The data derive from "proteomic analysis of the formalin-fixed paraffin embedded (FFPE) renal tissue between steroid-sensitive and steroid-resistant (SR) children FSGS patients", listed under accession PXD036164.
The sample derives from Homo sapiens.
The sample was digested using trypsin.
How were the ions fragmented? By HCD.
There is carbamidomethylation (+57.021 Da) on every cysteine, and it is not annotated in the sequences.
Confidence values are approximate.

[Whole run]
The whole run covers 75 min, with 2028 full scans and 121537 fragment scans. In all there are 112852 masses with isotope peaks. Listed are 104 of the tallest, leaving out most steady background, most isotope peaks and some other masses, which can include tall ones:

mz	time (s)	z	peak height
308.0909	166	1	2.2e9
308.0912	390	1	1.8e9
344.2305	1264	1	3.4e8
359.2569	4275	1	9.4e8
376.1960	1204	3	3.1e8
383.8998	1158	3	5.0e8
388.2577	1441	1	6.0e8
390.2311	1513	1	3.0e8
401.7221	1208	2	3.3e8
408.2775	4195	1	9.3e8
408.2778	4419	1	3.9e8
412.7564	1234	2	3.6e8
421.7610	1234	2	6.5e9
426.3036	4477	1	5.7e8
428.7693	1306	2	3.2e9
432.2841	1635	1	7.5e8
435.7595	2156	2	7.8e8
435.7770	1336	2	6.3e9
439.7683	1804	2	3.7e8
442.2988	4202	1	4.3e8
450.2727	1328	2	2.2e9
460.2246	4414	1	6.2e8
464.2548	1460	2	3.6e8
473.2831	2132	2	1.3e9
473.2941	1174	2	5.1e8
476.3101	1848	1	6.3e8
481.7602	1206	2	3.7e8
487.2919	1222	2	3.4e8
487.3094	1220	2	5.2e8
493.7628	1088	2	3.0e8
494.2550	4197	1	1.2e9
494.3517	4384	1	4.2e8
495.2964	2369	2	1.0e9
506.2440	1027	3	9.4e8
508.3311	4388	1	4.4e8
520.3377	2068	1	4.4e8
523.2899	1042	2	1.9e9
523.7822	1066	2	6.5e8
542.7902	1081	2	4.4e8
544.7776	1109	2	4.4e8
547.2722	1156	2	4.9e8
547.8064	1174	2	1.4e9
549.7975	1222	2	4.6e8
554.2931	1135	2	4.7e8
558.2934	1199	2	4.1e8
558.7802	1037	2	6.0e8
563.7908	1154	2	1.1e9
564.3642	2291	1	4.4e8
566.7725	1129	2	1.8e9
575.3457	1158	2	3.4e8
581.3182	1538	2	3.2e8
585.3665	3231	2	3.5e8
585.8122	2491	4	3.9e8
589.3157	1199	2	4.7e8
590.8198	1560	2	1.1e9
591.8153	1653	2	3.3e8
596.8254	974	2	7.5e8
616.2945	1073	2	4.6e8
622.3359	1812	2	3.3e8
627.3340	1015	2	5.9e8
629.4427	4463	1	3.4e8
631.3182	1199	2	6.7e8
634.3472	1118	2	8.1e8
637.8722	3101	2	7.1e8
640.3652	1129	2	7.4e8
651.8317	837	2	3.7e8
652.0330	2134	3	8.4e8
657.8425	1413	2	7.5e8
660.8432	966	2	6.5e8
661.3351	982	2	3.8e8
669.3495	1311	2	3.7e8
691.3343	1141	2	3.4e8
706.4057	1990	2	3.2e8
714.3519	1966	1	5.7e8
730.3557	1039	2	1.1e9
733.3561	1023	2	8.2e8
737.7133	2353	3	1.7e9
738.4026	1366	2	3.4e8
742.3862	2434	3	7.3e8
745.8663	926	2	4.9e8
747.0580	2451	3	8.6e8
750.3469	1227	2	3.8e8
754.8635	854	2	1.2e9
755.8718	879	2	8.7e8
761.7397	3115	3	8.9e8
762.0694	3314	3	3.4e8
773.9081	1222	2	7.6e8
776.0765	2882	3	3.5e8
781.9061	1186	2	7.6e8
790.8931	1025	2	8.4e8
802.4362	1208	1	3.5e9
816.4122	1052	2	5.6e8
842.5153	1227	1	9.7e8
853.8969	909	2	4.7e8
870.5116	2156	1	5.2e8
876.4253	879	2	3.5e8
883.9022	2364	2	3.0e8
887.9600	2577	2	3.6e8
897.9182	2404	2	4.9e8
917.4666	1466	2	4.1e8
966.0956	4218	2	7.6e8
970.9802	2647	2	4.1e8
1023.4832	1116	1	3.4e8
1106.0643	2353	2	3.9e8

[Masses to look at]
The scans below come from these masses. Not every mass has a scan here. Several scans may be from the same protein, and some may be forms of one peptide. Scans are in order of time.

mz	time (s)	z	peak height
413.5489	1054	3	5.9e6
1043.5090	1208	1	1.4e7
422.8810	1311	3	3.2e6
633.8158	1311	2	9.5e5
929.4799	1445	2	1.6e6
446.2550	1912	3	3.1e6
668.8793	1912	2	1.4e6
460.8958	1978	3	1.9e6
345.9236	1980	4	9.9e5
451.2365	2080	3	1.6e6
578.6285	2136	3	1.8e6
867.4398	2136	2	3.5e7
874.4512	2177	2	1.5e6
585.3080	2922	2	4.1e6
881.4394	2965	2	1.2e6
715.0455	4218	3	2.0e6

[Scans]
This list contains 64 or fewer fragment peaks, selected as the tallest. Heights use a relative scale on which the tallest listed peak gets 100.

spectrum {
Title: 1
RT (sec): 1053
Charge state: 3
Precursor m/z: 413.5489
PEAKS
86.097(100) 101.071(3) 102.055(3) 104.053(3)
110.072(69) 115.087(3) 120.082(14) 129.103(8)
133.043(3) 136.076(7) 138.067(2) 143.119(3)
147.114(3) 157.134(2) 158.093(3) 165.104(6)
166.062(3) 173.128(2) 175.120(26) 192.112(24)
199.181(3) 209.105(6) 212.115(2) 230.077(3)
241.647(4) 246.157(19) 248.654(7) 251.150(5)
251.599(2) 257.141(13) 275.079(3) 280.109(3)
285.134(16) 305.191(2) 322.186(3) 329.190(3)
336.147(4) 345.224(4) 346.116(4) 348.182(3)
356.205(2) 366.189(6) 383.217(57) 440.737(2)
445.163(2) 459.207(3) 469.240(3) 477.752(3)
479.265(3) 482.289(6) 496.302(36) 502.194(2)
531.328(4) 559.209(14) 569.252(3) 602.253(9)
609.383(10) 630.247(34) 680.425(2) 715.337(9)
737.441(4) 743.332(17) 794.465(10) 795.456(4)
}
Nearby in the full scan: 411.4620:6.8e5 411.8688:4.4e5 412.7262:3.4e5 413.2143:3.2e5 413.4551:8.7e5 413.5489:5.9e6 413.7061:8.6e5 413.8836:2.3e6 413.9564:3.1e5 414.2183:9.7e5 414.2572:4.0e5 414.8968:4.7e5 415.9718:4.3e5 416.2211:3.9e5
Matched peaks:
86.097  immonium L/I
110.072  immonium H
120.082  immonium F
133.043  immonium C(cam)
158.093  y1-NH3
175.120  y1
192.112  y3 2+
209.105  int(HA)
246.157  y2
248.654  y4 2+
251.150  int(IH)
251.599  b4 2+
257.141  a2
280.109  b5 2+
285.134  b2
322.186  int(IHA)
346.116  int(CGGA)
366.189  y3-NH3
383.217  y3
445.163  b3
469.240  y9-NH3 2+
477.752  y9 2+
496.302  y4
502.194  b4
559.209  b5
602.253  a6
609.383  y5
630.247  b6
680.425  y6
715.337  a7
737.441  y7
743.332  b7
794.465  y8
Interpretation: HFCGGALIHAR
ID confidence: 99%
Source protein: Azurocidin (AZU1, P20160)

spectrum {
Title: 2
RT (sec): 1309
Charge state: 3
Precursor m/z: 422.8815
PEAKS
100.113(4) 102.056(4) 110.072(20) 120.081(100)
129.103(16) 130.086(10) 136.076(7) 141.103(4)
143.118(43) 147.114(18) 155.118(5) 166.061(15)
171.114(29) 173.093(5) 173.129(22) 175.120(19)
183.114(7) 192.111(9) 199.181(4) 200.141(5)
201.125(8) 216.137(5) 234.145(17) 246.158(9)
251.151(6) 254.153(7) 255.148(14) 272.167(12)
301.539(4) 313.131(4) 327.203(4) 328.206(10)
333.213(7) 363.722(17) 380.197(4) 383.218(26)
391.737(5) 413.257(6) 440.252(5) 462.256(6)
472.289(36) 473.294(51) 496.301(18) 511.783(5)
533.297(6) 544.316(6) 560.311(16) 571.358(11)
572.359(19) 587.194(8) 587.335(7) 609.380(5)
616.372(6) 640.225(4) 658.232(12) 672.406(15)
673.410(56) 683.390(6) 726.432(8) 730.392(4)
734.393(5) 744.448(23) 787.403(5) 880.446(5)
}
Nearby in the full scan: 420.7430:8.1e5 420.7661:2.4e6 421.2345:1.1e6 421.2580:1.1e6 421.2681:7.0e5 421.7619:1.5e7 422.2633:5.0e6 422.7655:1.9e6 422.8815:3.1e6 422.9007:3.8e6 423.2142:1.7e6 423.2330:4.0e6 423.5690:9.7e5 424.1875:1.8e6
Relative to scan 1, this peptide measures about 28.00 Da heavier. Shared peaks include scan 1's y1, y2, y3, y3 2+, y4 and y5. Shifted by that mass: scan 1's b2 to 313.131, b5 to 587.194, b6 to 658.232.
Matched peaks:
110.072  immonium H
120.081  immonium F
166.061  b1
175.120  y1
192.111  y3 2+
246.158  y2
313.131  b2
383.218  y3
496.301  y4
587.194  b5
609.380  y5
640.225  b6-H2O
658.232  b6
Interpretation: [Formyl]-HFCGGALIHAR
ID confidence: 85%
Source protein: Azurocidin (AZU1, P20160)

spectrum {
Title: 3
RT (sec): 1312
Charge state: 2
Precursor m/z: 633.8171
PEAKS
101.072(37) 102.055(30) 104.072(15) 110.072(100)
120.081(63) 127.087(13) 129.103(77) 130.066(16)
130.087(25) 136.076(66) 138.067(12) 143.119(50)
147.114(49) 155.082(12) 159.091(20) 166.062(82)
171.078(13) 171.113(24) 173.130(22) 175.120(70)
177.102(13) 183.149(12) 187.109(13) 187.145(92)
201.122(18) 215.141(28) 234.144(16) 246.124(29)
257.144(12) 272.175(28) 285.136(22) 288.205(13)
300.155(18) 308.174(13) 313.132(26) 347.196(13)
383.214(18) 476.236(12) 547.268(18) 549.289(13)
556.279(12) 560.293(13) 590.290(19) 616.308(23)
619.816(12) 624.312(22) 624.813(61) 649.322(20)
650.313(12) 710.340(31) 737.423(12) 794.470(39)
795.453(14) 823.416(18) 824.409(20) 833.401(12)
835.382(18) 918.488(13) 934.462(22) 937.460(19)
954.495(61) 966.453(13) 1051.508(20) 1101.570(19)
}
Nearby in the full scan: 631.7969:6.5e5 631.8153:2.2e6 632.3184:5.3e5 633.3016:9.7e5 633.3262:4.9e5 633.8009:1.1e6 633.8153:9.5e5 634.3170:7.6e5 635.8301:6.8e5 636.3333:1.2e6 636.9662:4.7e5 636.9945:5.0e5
The same neutral mass as scan 2, at another charge and at about the same time. Shared peaks include that scan's b1, b2, y1 and y3.
Matched peaks:
110.072  immonium H
120.081  immonium F
138.067  a1
166.062  b1
175.120  y1
285.136  a2
313.132  b2
383.214  y3
624.813  precursor-H2O 2+
794.470  y8
937.460  y9-NH3
954.495  y9
1101.570  y10
Interpretation: [Formyl]-HFCGGALIHAR
ID confidence: 80%
Source protein: Azurocidin (AZU1, P20160), if the peptide is right

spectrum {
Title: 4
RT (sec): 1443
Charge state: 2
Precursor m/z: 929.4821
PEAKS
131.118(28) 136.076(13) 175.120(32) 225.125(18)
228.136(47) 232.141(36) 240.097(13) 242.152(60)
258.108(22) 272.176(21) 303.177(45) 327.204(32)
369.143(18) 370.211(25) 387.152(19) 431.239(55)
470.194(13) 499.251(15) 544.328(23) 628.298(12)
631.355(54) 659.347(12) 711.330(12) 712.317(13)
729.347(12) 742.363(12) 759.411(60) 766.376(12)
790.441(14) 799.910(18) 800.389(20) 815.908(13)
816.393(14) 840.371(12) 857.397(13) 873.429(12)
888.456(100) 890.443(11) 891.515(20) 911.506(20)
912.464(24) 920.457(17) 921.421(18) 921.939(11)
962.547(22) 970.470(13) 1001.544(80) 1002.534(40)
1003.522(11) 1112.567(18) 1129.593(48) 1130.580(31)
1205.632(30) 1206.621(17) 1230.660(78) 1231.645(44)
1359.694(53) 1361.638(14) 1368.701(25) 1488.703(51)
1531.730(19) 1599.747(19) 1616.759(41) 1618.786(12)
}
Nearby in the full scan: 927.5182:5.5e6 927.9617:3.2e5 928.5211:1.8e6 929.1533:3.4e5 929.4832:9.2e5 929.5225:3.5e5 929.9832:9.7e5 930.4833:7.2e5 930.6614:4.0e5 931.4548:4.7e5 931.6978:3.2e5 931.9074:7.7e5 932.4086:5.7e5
Matched peaks:
175.120  y1
225.125  b2-NH3
232.141  y2
240.097  int(QE-H2O)
242.152  b2
258.108  int(QE)
303.177  y3
369.143  int(QEE-H2O)
370.211  b3
387.152  int(QEE)
431.239  y4
499.251  b4
544.328  y5
628.298  b5
631.355  y6
711.330  b6-H2O
712.317  b6-NH3
729.347  b6
759.411  y7
800.389  y14-NH3 2+
840.371  b7-NH3
857.397  b7
888.456  y8
920.457  precursor-H2O 2+
970.470  b8
1001.544  y9
1112.567  y10-NH3
1129.593  y10
1230.660  y11
1359.694  y12
1488.703  y13
1599.747  y14-NH3
1616.759  y14
Interpretation: LQQEETQLEQSIQAGR
ID confidence: 99%
Source protein: Epidermal growth factor receptor substrate 15-like 1 (EPS15L1, Q9UBC2)

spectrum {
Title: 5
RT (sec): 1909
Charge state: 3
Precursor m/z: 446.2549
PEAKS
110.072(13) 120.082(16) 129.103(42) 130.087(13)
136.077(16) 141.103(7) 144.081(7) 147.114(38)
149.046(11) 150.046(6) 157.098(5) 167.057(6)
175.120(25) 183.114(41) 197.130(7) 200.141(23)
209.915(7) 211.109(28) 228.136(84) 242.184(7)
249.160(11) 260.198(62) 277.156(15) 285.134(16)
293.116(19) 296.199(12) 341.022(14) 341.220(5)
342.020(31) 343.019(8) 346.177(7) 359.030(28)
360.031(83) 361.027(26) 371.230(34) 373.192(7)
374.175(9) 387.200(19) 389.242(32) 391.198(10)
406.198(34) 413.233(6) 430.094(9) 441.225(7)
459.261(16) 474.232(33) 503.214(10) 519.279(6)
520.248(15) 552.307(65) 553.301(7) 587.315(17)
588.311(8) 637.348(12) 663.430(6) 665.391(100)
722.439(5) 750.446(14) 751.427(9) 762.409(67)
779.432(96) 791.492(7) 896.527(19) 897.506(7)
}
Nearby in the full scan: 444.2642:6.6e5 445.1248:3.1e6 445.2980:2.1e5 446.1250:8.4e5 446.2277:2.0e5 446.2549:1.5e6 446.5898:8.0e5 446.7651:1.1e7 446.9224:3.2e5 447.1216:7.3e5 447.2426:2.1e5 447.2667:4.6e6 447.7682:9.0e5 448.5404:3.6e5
Matched peaks:
110.072  immonium H
120.082  immonium F
129.103  a2
157.098  b2
175.120  y1
387.200  y3
413.233  a4
441.225  b4
474.232  y4
587.315  y5
637.348  b6
896.527  y8
Interpretation: GVFHPVIISPDR
ID confidence: 90%
Source protein: Aldehyde oxidase (AOX1, Q06278)

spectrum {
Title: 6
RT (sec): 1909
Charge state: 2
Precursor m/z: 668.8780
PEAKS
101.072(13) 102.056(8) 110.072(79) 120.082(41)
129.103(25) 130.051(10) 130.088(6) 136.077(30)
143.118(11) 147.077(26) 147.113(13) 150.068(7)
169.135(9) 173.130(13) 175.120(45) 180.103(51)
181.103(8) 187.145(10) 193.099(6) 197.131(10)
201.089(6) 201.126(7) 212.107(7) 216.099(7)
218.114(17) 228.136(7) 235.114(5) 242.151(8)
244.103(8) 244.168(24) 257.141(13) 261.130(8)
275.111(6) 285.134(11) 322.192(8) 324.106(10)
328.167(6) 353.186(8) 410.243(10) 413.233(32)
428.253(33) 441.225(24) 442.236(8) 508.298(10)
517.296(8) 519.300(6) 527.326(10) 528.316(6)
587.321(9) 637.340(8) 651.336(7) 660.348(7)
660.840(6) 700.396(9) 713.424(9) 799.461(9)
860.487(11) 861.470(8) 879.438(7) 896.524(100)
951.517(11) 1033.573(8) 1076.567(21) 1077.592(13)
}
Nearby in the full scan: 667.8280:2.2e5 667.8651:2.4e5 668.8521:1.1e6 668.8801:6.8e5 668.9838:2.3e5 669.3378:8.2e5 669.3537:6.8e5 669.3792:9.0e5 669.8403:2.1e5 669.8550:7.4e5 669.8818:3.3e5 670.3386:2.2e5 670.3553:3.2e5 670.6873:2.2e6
Same neutral mass as scan 5, in a different charge state and at about the same time. Shared peaks include scan 5's b4, b6, y1, y5 and y8.
Matched peaks:
110.072  immonium H
120.082  immonium F
129.103  a2
175.120  y1
413.233  a4
441.225  b4
517.296  y9 2+
587.321  y5
637.340  b6
660.348  precursor-NH3 2+
700.396  y6
799.461  y7
896.524  y8
1033.573  y9
Interpretation: GVFHPVIISPDR
ID confidence: 99%
Source protein: Aldehyde oxidase (AOX1, Q06278)

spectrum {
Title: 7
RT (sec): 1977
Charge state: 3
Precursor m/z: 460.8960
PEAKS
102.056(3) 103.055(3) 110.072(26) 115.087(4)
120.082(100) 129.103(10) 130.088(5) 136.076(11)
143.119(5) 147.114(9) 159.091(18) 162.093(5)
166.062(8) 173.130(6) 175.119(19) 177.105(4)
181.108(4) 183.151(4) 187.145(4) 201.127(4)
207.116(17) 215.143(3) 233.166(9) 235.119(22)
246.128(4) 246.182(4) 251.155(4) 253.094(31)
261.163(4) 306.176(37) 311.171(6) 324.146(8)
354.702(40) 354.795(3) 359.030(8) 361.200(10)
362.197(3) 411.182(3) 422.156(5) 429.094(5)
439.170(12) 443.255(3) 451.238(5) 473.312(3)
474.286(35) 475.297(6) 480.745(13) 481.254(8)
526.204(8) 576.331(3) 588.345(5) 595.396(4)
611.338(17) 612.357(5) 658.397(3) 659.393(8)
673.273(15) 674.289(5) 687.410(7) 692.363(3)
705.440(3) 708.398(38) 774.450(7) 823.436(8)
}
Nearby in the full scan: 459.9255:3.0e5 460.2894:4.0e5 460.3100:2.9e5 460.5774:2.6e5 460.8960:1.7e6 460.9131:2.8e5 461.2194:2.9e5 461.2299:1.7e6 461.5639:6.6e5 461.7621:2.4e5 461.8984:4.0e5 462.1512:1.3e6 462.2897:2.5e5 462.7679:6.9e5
Matched peaks:
110.072  immonium H
120.082  immonium F
159.091  immonium W
175.119  y1
207.116  a2
235.119  int(PH)
253.094  int(HD)
306.176  y4 2+
324.146  int(WH)
354.702  y5 2+
361.200  y2
411.182  int(SWH)
474.286  y3
480.745  y7 2+
526.204  int(SWHD)
611.338  y4
673.273  b5
708.398  y5
Interpretation: FSWHDPHLWR
ID confidence: 99%
Source protein: Protein amnionless (AMN, Q9BXJ7)

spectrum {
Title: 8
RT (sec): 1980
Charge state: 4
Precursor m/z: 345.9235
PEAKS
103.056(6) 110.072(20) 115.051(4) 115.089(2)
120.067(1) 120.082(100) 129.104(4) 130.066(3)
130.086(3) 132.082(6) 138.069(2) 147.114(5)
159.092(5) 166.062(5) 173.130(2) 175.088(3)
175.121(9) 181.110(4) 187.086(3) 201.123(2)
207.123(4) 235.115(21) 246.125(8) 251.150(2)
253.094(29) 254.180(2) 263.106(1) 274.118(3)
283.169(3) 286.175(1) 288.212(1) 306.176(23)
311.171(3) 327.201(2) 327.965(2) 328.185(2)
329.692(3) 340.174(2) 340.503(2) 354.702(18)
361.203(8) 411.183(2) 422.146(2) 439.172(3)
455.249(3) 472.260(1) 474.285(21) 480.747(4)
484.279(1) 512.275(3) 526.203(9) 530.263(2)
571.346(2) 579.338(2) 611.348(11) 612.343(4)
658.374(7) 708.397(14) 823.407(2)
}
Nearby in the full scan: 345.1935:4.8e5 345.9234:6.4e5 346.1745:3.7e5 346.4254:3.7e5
Same neutral mass as scan 7, at another charge and at about the same time. The peaks in common include that scan's y1, y2, y3, y4, y4 2+, y5, y5 2+ and y7 2+.
Matched peaks:
110.072  immonium H
120.082  immonium F
159.092  immonium W
175.121  y1
251.150  int(HL)
253.094  int(HD)
306.176  y4 2+
354.702  y5 2+
361.203  y2
411.183  int(SWH)
439.172  int(WHD)
474.285  y3
480.747  y7 2+
611.348  y4
708.397  y5
Interpretation: FSWHDPHLWR
ID confidence: 99%
Source protein: Protein amnionless (AMN, Q9BXJ7)

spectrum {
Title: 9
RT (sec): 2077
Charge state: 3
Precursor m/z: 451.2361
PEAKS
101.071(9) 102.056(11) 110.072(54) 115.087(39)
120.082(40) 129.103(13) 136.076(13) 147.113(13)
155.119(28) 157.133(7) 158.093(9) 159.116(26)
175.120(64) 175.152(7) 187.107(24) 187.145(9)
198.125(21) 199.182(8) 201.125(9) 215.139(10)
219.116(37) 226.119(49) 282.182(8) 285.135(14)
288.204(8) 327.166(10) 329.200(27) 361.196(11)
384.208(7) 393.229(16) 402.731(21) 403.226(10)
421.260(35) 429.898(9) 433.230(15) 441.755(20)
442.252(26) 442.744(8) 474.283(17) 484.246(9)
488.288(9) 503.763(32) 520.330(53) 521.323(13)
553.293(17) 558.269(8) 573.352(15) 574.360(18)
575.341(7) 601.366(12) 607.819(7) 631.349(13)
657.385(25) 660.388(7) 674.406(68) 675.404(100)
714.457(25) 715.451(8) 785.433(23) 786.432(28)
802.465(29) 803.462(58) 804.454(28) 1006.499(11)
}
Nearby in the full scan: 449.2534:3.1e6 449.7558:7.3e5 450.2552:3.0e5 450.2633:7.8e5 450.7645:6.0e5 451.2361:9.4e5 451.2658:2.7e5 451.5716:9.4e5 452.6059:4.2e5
Matched peaks:
110.072  immonium H
120.082  immonium F
158.093  y1-NH3
175.120  y1
219.116  a2
282.182  b3-CH4SO
329.200  y5 2+
384.208  int(FHV)
402.731  y6 2+
421.260  y3
429.898  precursor-CH4SO 3+
484.246  b5-CH4SO
503.763  y8 2+
520.330  y4
553.293  y9 2+
657.385  y5
804.454  y6
1006.499  y8
Interpretation: M[Oxidation]VVSDFHVFVR
ID confidence: 99%
Source protein: Monoglyceride lipase (MGLL, Q99685)

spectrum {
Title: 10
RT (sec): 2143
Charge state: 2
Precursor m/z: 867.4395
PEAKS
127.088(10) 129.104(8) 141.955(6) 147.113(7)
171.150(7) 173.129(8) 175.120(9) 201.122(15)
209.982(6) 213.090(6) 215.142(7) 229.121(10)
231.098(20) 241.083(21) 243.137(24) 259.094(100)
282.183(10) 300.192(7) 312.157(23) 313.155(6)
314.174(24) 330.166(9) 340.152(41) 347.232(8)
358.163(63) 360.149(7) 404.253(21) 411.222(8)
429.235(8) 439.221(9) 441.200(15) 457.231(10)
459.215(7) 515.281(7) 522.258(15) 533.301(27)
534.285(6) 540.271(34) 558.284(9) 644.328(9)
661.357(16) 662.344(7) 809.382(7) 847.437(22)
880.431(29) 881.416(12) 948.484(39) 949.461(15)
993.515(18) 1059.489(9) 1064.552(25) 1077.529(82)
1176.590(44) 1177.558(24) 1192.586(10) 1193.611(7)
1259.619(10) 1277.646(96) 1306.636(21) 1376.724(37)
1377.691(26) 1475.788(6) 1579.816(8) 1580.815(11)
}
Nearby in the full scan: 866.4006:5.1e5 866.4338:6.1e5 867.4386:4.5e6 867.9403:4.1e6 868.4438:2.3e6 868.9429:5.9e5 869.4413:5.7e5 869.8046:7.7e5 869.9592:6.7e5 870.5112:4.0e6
Matched peaks:
129.104  y1-H2O
147.113  y1
229.121  int(EV)
231.098  a2
241.083  b2-H2O
259.094  b2
282.183  int(VVT-H2O)
300.192  int(VVT)
330.166  a3
340.152  b3-H2O
347.232  y3
358.163  b3
404.253  y4
429.235  a4
439.221  b4-H2O
457.231  b4
515.281  y5-H2O
533.301  y5
540.271  b5-H2O
558.284  b5
644.328  y6-NH3
661.357  y6
847.437  y7
948.484  y8
1077.529  y9
1176.590  y10
1277.646  y11
1376.724  y12
1475.788  y13
Interpretation: EEVVTVETWQEGSLK
ID confidence: 99%
Source protein: Glutathione S-transferase P (GSTP1, P09211)

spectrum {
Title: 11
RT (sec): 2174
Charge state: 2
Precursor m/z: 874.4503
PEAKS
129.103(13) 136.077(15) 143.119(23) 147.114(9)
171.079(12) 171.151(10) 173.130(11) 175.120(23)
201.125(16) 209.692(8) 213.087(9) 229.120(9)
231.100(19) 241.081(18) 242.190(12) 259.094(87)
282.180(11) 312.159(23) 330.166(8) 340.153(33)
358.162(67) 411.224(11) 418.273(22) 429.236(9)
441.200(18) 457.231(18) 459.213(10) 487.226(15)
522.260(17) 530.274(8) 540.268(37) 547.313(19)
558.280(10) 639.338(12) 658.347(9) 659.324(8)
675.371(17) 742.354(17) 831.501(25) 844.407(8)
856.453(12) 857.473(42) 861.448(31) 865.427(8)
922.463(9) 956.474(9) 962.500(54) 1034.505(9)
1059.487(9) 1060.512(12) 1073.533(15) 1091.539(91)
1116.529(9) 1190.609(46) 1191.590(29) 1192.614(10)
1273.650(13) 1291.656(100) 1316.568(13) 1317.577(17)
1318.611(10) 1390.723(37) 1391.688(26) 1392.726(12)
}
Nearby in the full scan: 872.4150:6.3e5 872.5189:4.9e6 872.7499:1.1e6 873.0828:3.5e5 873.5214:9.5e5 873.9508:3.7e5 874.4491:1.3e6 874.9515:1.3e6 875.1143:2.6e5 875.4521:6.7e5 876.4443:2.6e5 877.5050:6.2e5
Matched peaks:
129.103  y1-H2O
147.114  y1
173.130  int(VT-CO)
201.125  int(VT)
229.120  int(EV)
231.100  a2
241.081  b2-H2O
259.094  b2
330.166  a3
340.153  b3-H2O
358.162  b3
429.236  a4
457.231  b4
540.268  b5-H2O
547.313  y5
558.280  b5
639.338  b6-H2O
658.347  y6-NH3
675.371  y6
861.448  y7
962.500  y8
1091.539  y9
1190.609  y10
1273.650  y11-H2O
1291.656  y11
1390.723  y12
Interpretation: EEVVTVETWQE[Methyl]GSLK
ID confidence: 25%
Not ruled out: EEVVTVETWQEGSLK[Methyl] [15%]
Source protein: Glutathione S-transferase P (GSTP1, P09211), if the peptide is right

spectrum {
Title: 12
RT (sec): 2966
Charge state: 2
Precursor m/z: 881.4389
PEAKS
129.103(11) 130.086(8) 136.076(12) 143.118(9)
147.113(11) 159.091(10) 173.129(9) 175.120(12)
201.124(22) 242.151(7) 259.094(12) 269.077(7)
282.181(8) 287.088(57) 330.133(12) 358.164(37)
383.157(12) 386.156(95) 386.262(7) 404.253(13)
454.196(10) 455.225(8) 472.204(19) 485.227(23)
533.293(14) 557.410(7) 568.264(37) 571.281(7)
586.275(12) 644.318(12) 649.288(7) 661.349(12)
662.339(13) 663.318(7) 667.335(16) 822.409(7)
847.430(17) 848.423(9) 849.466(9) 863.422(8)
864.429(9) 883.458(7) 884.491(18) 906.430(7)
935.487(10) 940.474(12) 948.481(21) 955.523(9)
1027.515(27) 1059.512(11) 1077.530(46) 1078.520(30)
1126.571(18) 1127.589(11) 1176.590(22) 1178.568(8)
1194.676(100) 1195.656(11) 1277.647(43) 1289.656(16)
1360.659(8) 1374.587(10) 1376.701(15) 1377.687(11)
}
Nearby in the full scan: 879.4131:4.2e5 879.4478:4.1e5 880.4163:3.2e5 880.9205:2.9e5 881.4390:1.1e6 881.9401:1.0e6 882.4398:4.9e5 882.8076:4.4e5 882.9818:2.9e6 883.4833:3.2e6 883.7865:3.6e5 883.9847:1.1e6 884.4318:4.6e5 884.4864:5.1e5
Relative to scan 10, this peptide measures about 28.00 Da heavier. The peaks in common include that scan's y5, y6, y7, y8, y9, y10, y11 and y12. Shifted by that mass: that scan's b2 to 287.088, b3 to 386.156, b4 to 485.227, b5 to 586.275.
Matched peaks:
129.103  y1-H2O
130.086  y1-NH3
147.113  y1
159.091  immonium W
173.129  int(VT-CO)
201.124  int(VT)
259.094  a2
269.077  b2-H2O
287.088  b2
358.164  a3
386.156  b3
404.253  y4
485.227  b4
533.293  y5
568.264  b5-H2O
586.275  b5
644.318  y6-NH3
661.349  y6
667.335  b6-H2O
847.430  y7
948.481  y8
1059.512  y9-H2O
1077.530  y9
1176.590  y10
1277.647  y11
1376.701  y12
Interpretation: [Formyl]-EEVVTVETWQEGSLK
ID confidence: 90%
Source protein: Glutathione S-transferase P (GSTP1, P09211)

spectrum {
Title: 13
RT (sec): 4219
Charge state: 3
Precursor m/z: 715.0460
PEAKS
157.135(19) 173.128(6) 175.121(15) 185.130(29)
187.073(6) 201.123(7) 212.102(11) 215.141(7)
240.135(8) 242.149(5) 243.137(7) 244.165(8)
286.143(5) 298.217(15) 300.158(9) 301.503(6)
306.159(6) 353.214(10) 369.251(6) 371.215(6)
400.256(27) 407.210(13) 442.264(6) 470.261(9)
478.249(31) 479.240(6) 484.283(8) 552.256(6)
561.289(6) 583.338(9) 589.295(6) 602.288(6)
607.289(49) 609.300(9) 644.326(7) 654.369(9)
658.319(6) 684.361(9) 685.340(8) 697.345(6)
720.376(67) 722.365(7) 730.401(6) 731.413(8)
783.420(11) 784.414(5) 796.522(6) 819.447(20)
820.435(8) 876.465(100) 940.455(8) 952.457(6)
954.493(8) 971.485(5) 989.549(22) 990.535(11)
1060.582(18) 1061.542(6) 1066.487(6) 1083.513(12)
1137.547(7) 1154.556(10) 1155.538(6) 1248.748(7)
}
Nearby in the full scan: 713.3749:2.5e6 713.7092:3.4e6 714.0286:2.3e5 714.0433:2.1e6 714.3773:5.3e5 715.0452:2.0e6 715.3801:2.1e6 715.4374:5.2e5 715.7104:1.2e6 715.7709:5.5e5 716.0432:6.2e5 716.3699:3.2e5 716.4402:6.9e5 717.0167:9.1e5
Matched peaks:
157.135  a2
175.121  y1
185.130  b2
187.073  int(AD)
215.141  int(LE-CO)
242.149  int(ALG)
243.137  int(LE)
286.143  int(ADV)
298.217  b3
300.158  int(LAD)
306.159  y2
369.251  b4
407.210  y3
478.249  y4
484.283  b5
583.338  b6
607.289  y5
720.376  y6
783.420  b8
819.447  y7
876.465  y8
954.493  b10
971.485  y19-NH3 2+
989.549  y9
1060.582  y10
1066.487  b11-NH3
1083.513  b11
1137.547  b12-NH3
1154.556  b12
Interpretation: ALLADVAENGEALGVLEATMR
ID confidence: 99%
Source protein: Protein amnionless (AMN, Q9BXJ7)

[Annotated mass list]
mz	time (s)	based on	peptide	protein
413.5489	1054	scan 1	HFCGGALIHAR	AZU1
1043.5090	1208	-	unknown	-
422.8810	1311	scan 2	[Formyl]-HFCGGALIHAR	AZU1
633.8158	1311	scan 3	[Formyl]-HFCGGALIHAR (uncertain)	AZU1, if the peptide is right
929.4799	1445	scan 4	LQQEETQLEQSIQAGR	EPS15L1
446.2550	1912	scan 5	GVFHPVIISPDR	AOX1
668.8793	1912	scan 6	GVFHPVIISPDR	AOX1
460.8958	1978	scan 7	FSWHDPHLWR	AMN
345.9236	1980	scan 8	FSWHDPHLWR	AMN
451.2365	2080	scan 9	M[Oxidation]VVSDFHVFVR	MGLL
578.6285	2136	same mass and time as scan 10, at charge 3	EEVVTVETWQEGSLK	GSTP1
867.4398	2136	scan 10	EEVVTVETWQEGSLK	GSTP1
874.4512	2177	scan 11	EEVVTVETWQE[Methyl]GSLK (only a guess)	GSTP1, if the peptide is right
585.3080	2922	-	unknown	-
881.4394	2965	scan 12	[Formyl]-EEVVTVETWQEGSLK	GSTP1
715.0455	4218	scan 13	ALLADVAENGEALGVLEATMR	AMN

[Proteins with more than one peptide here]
- Scans 7, 8 and 13: 2 peptides of Protein amnionless (AMN, Q9BXJ7). These scans cover residues 110-119 and 327-347 of its 453 residues.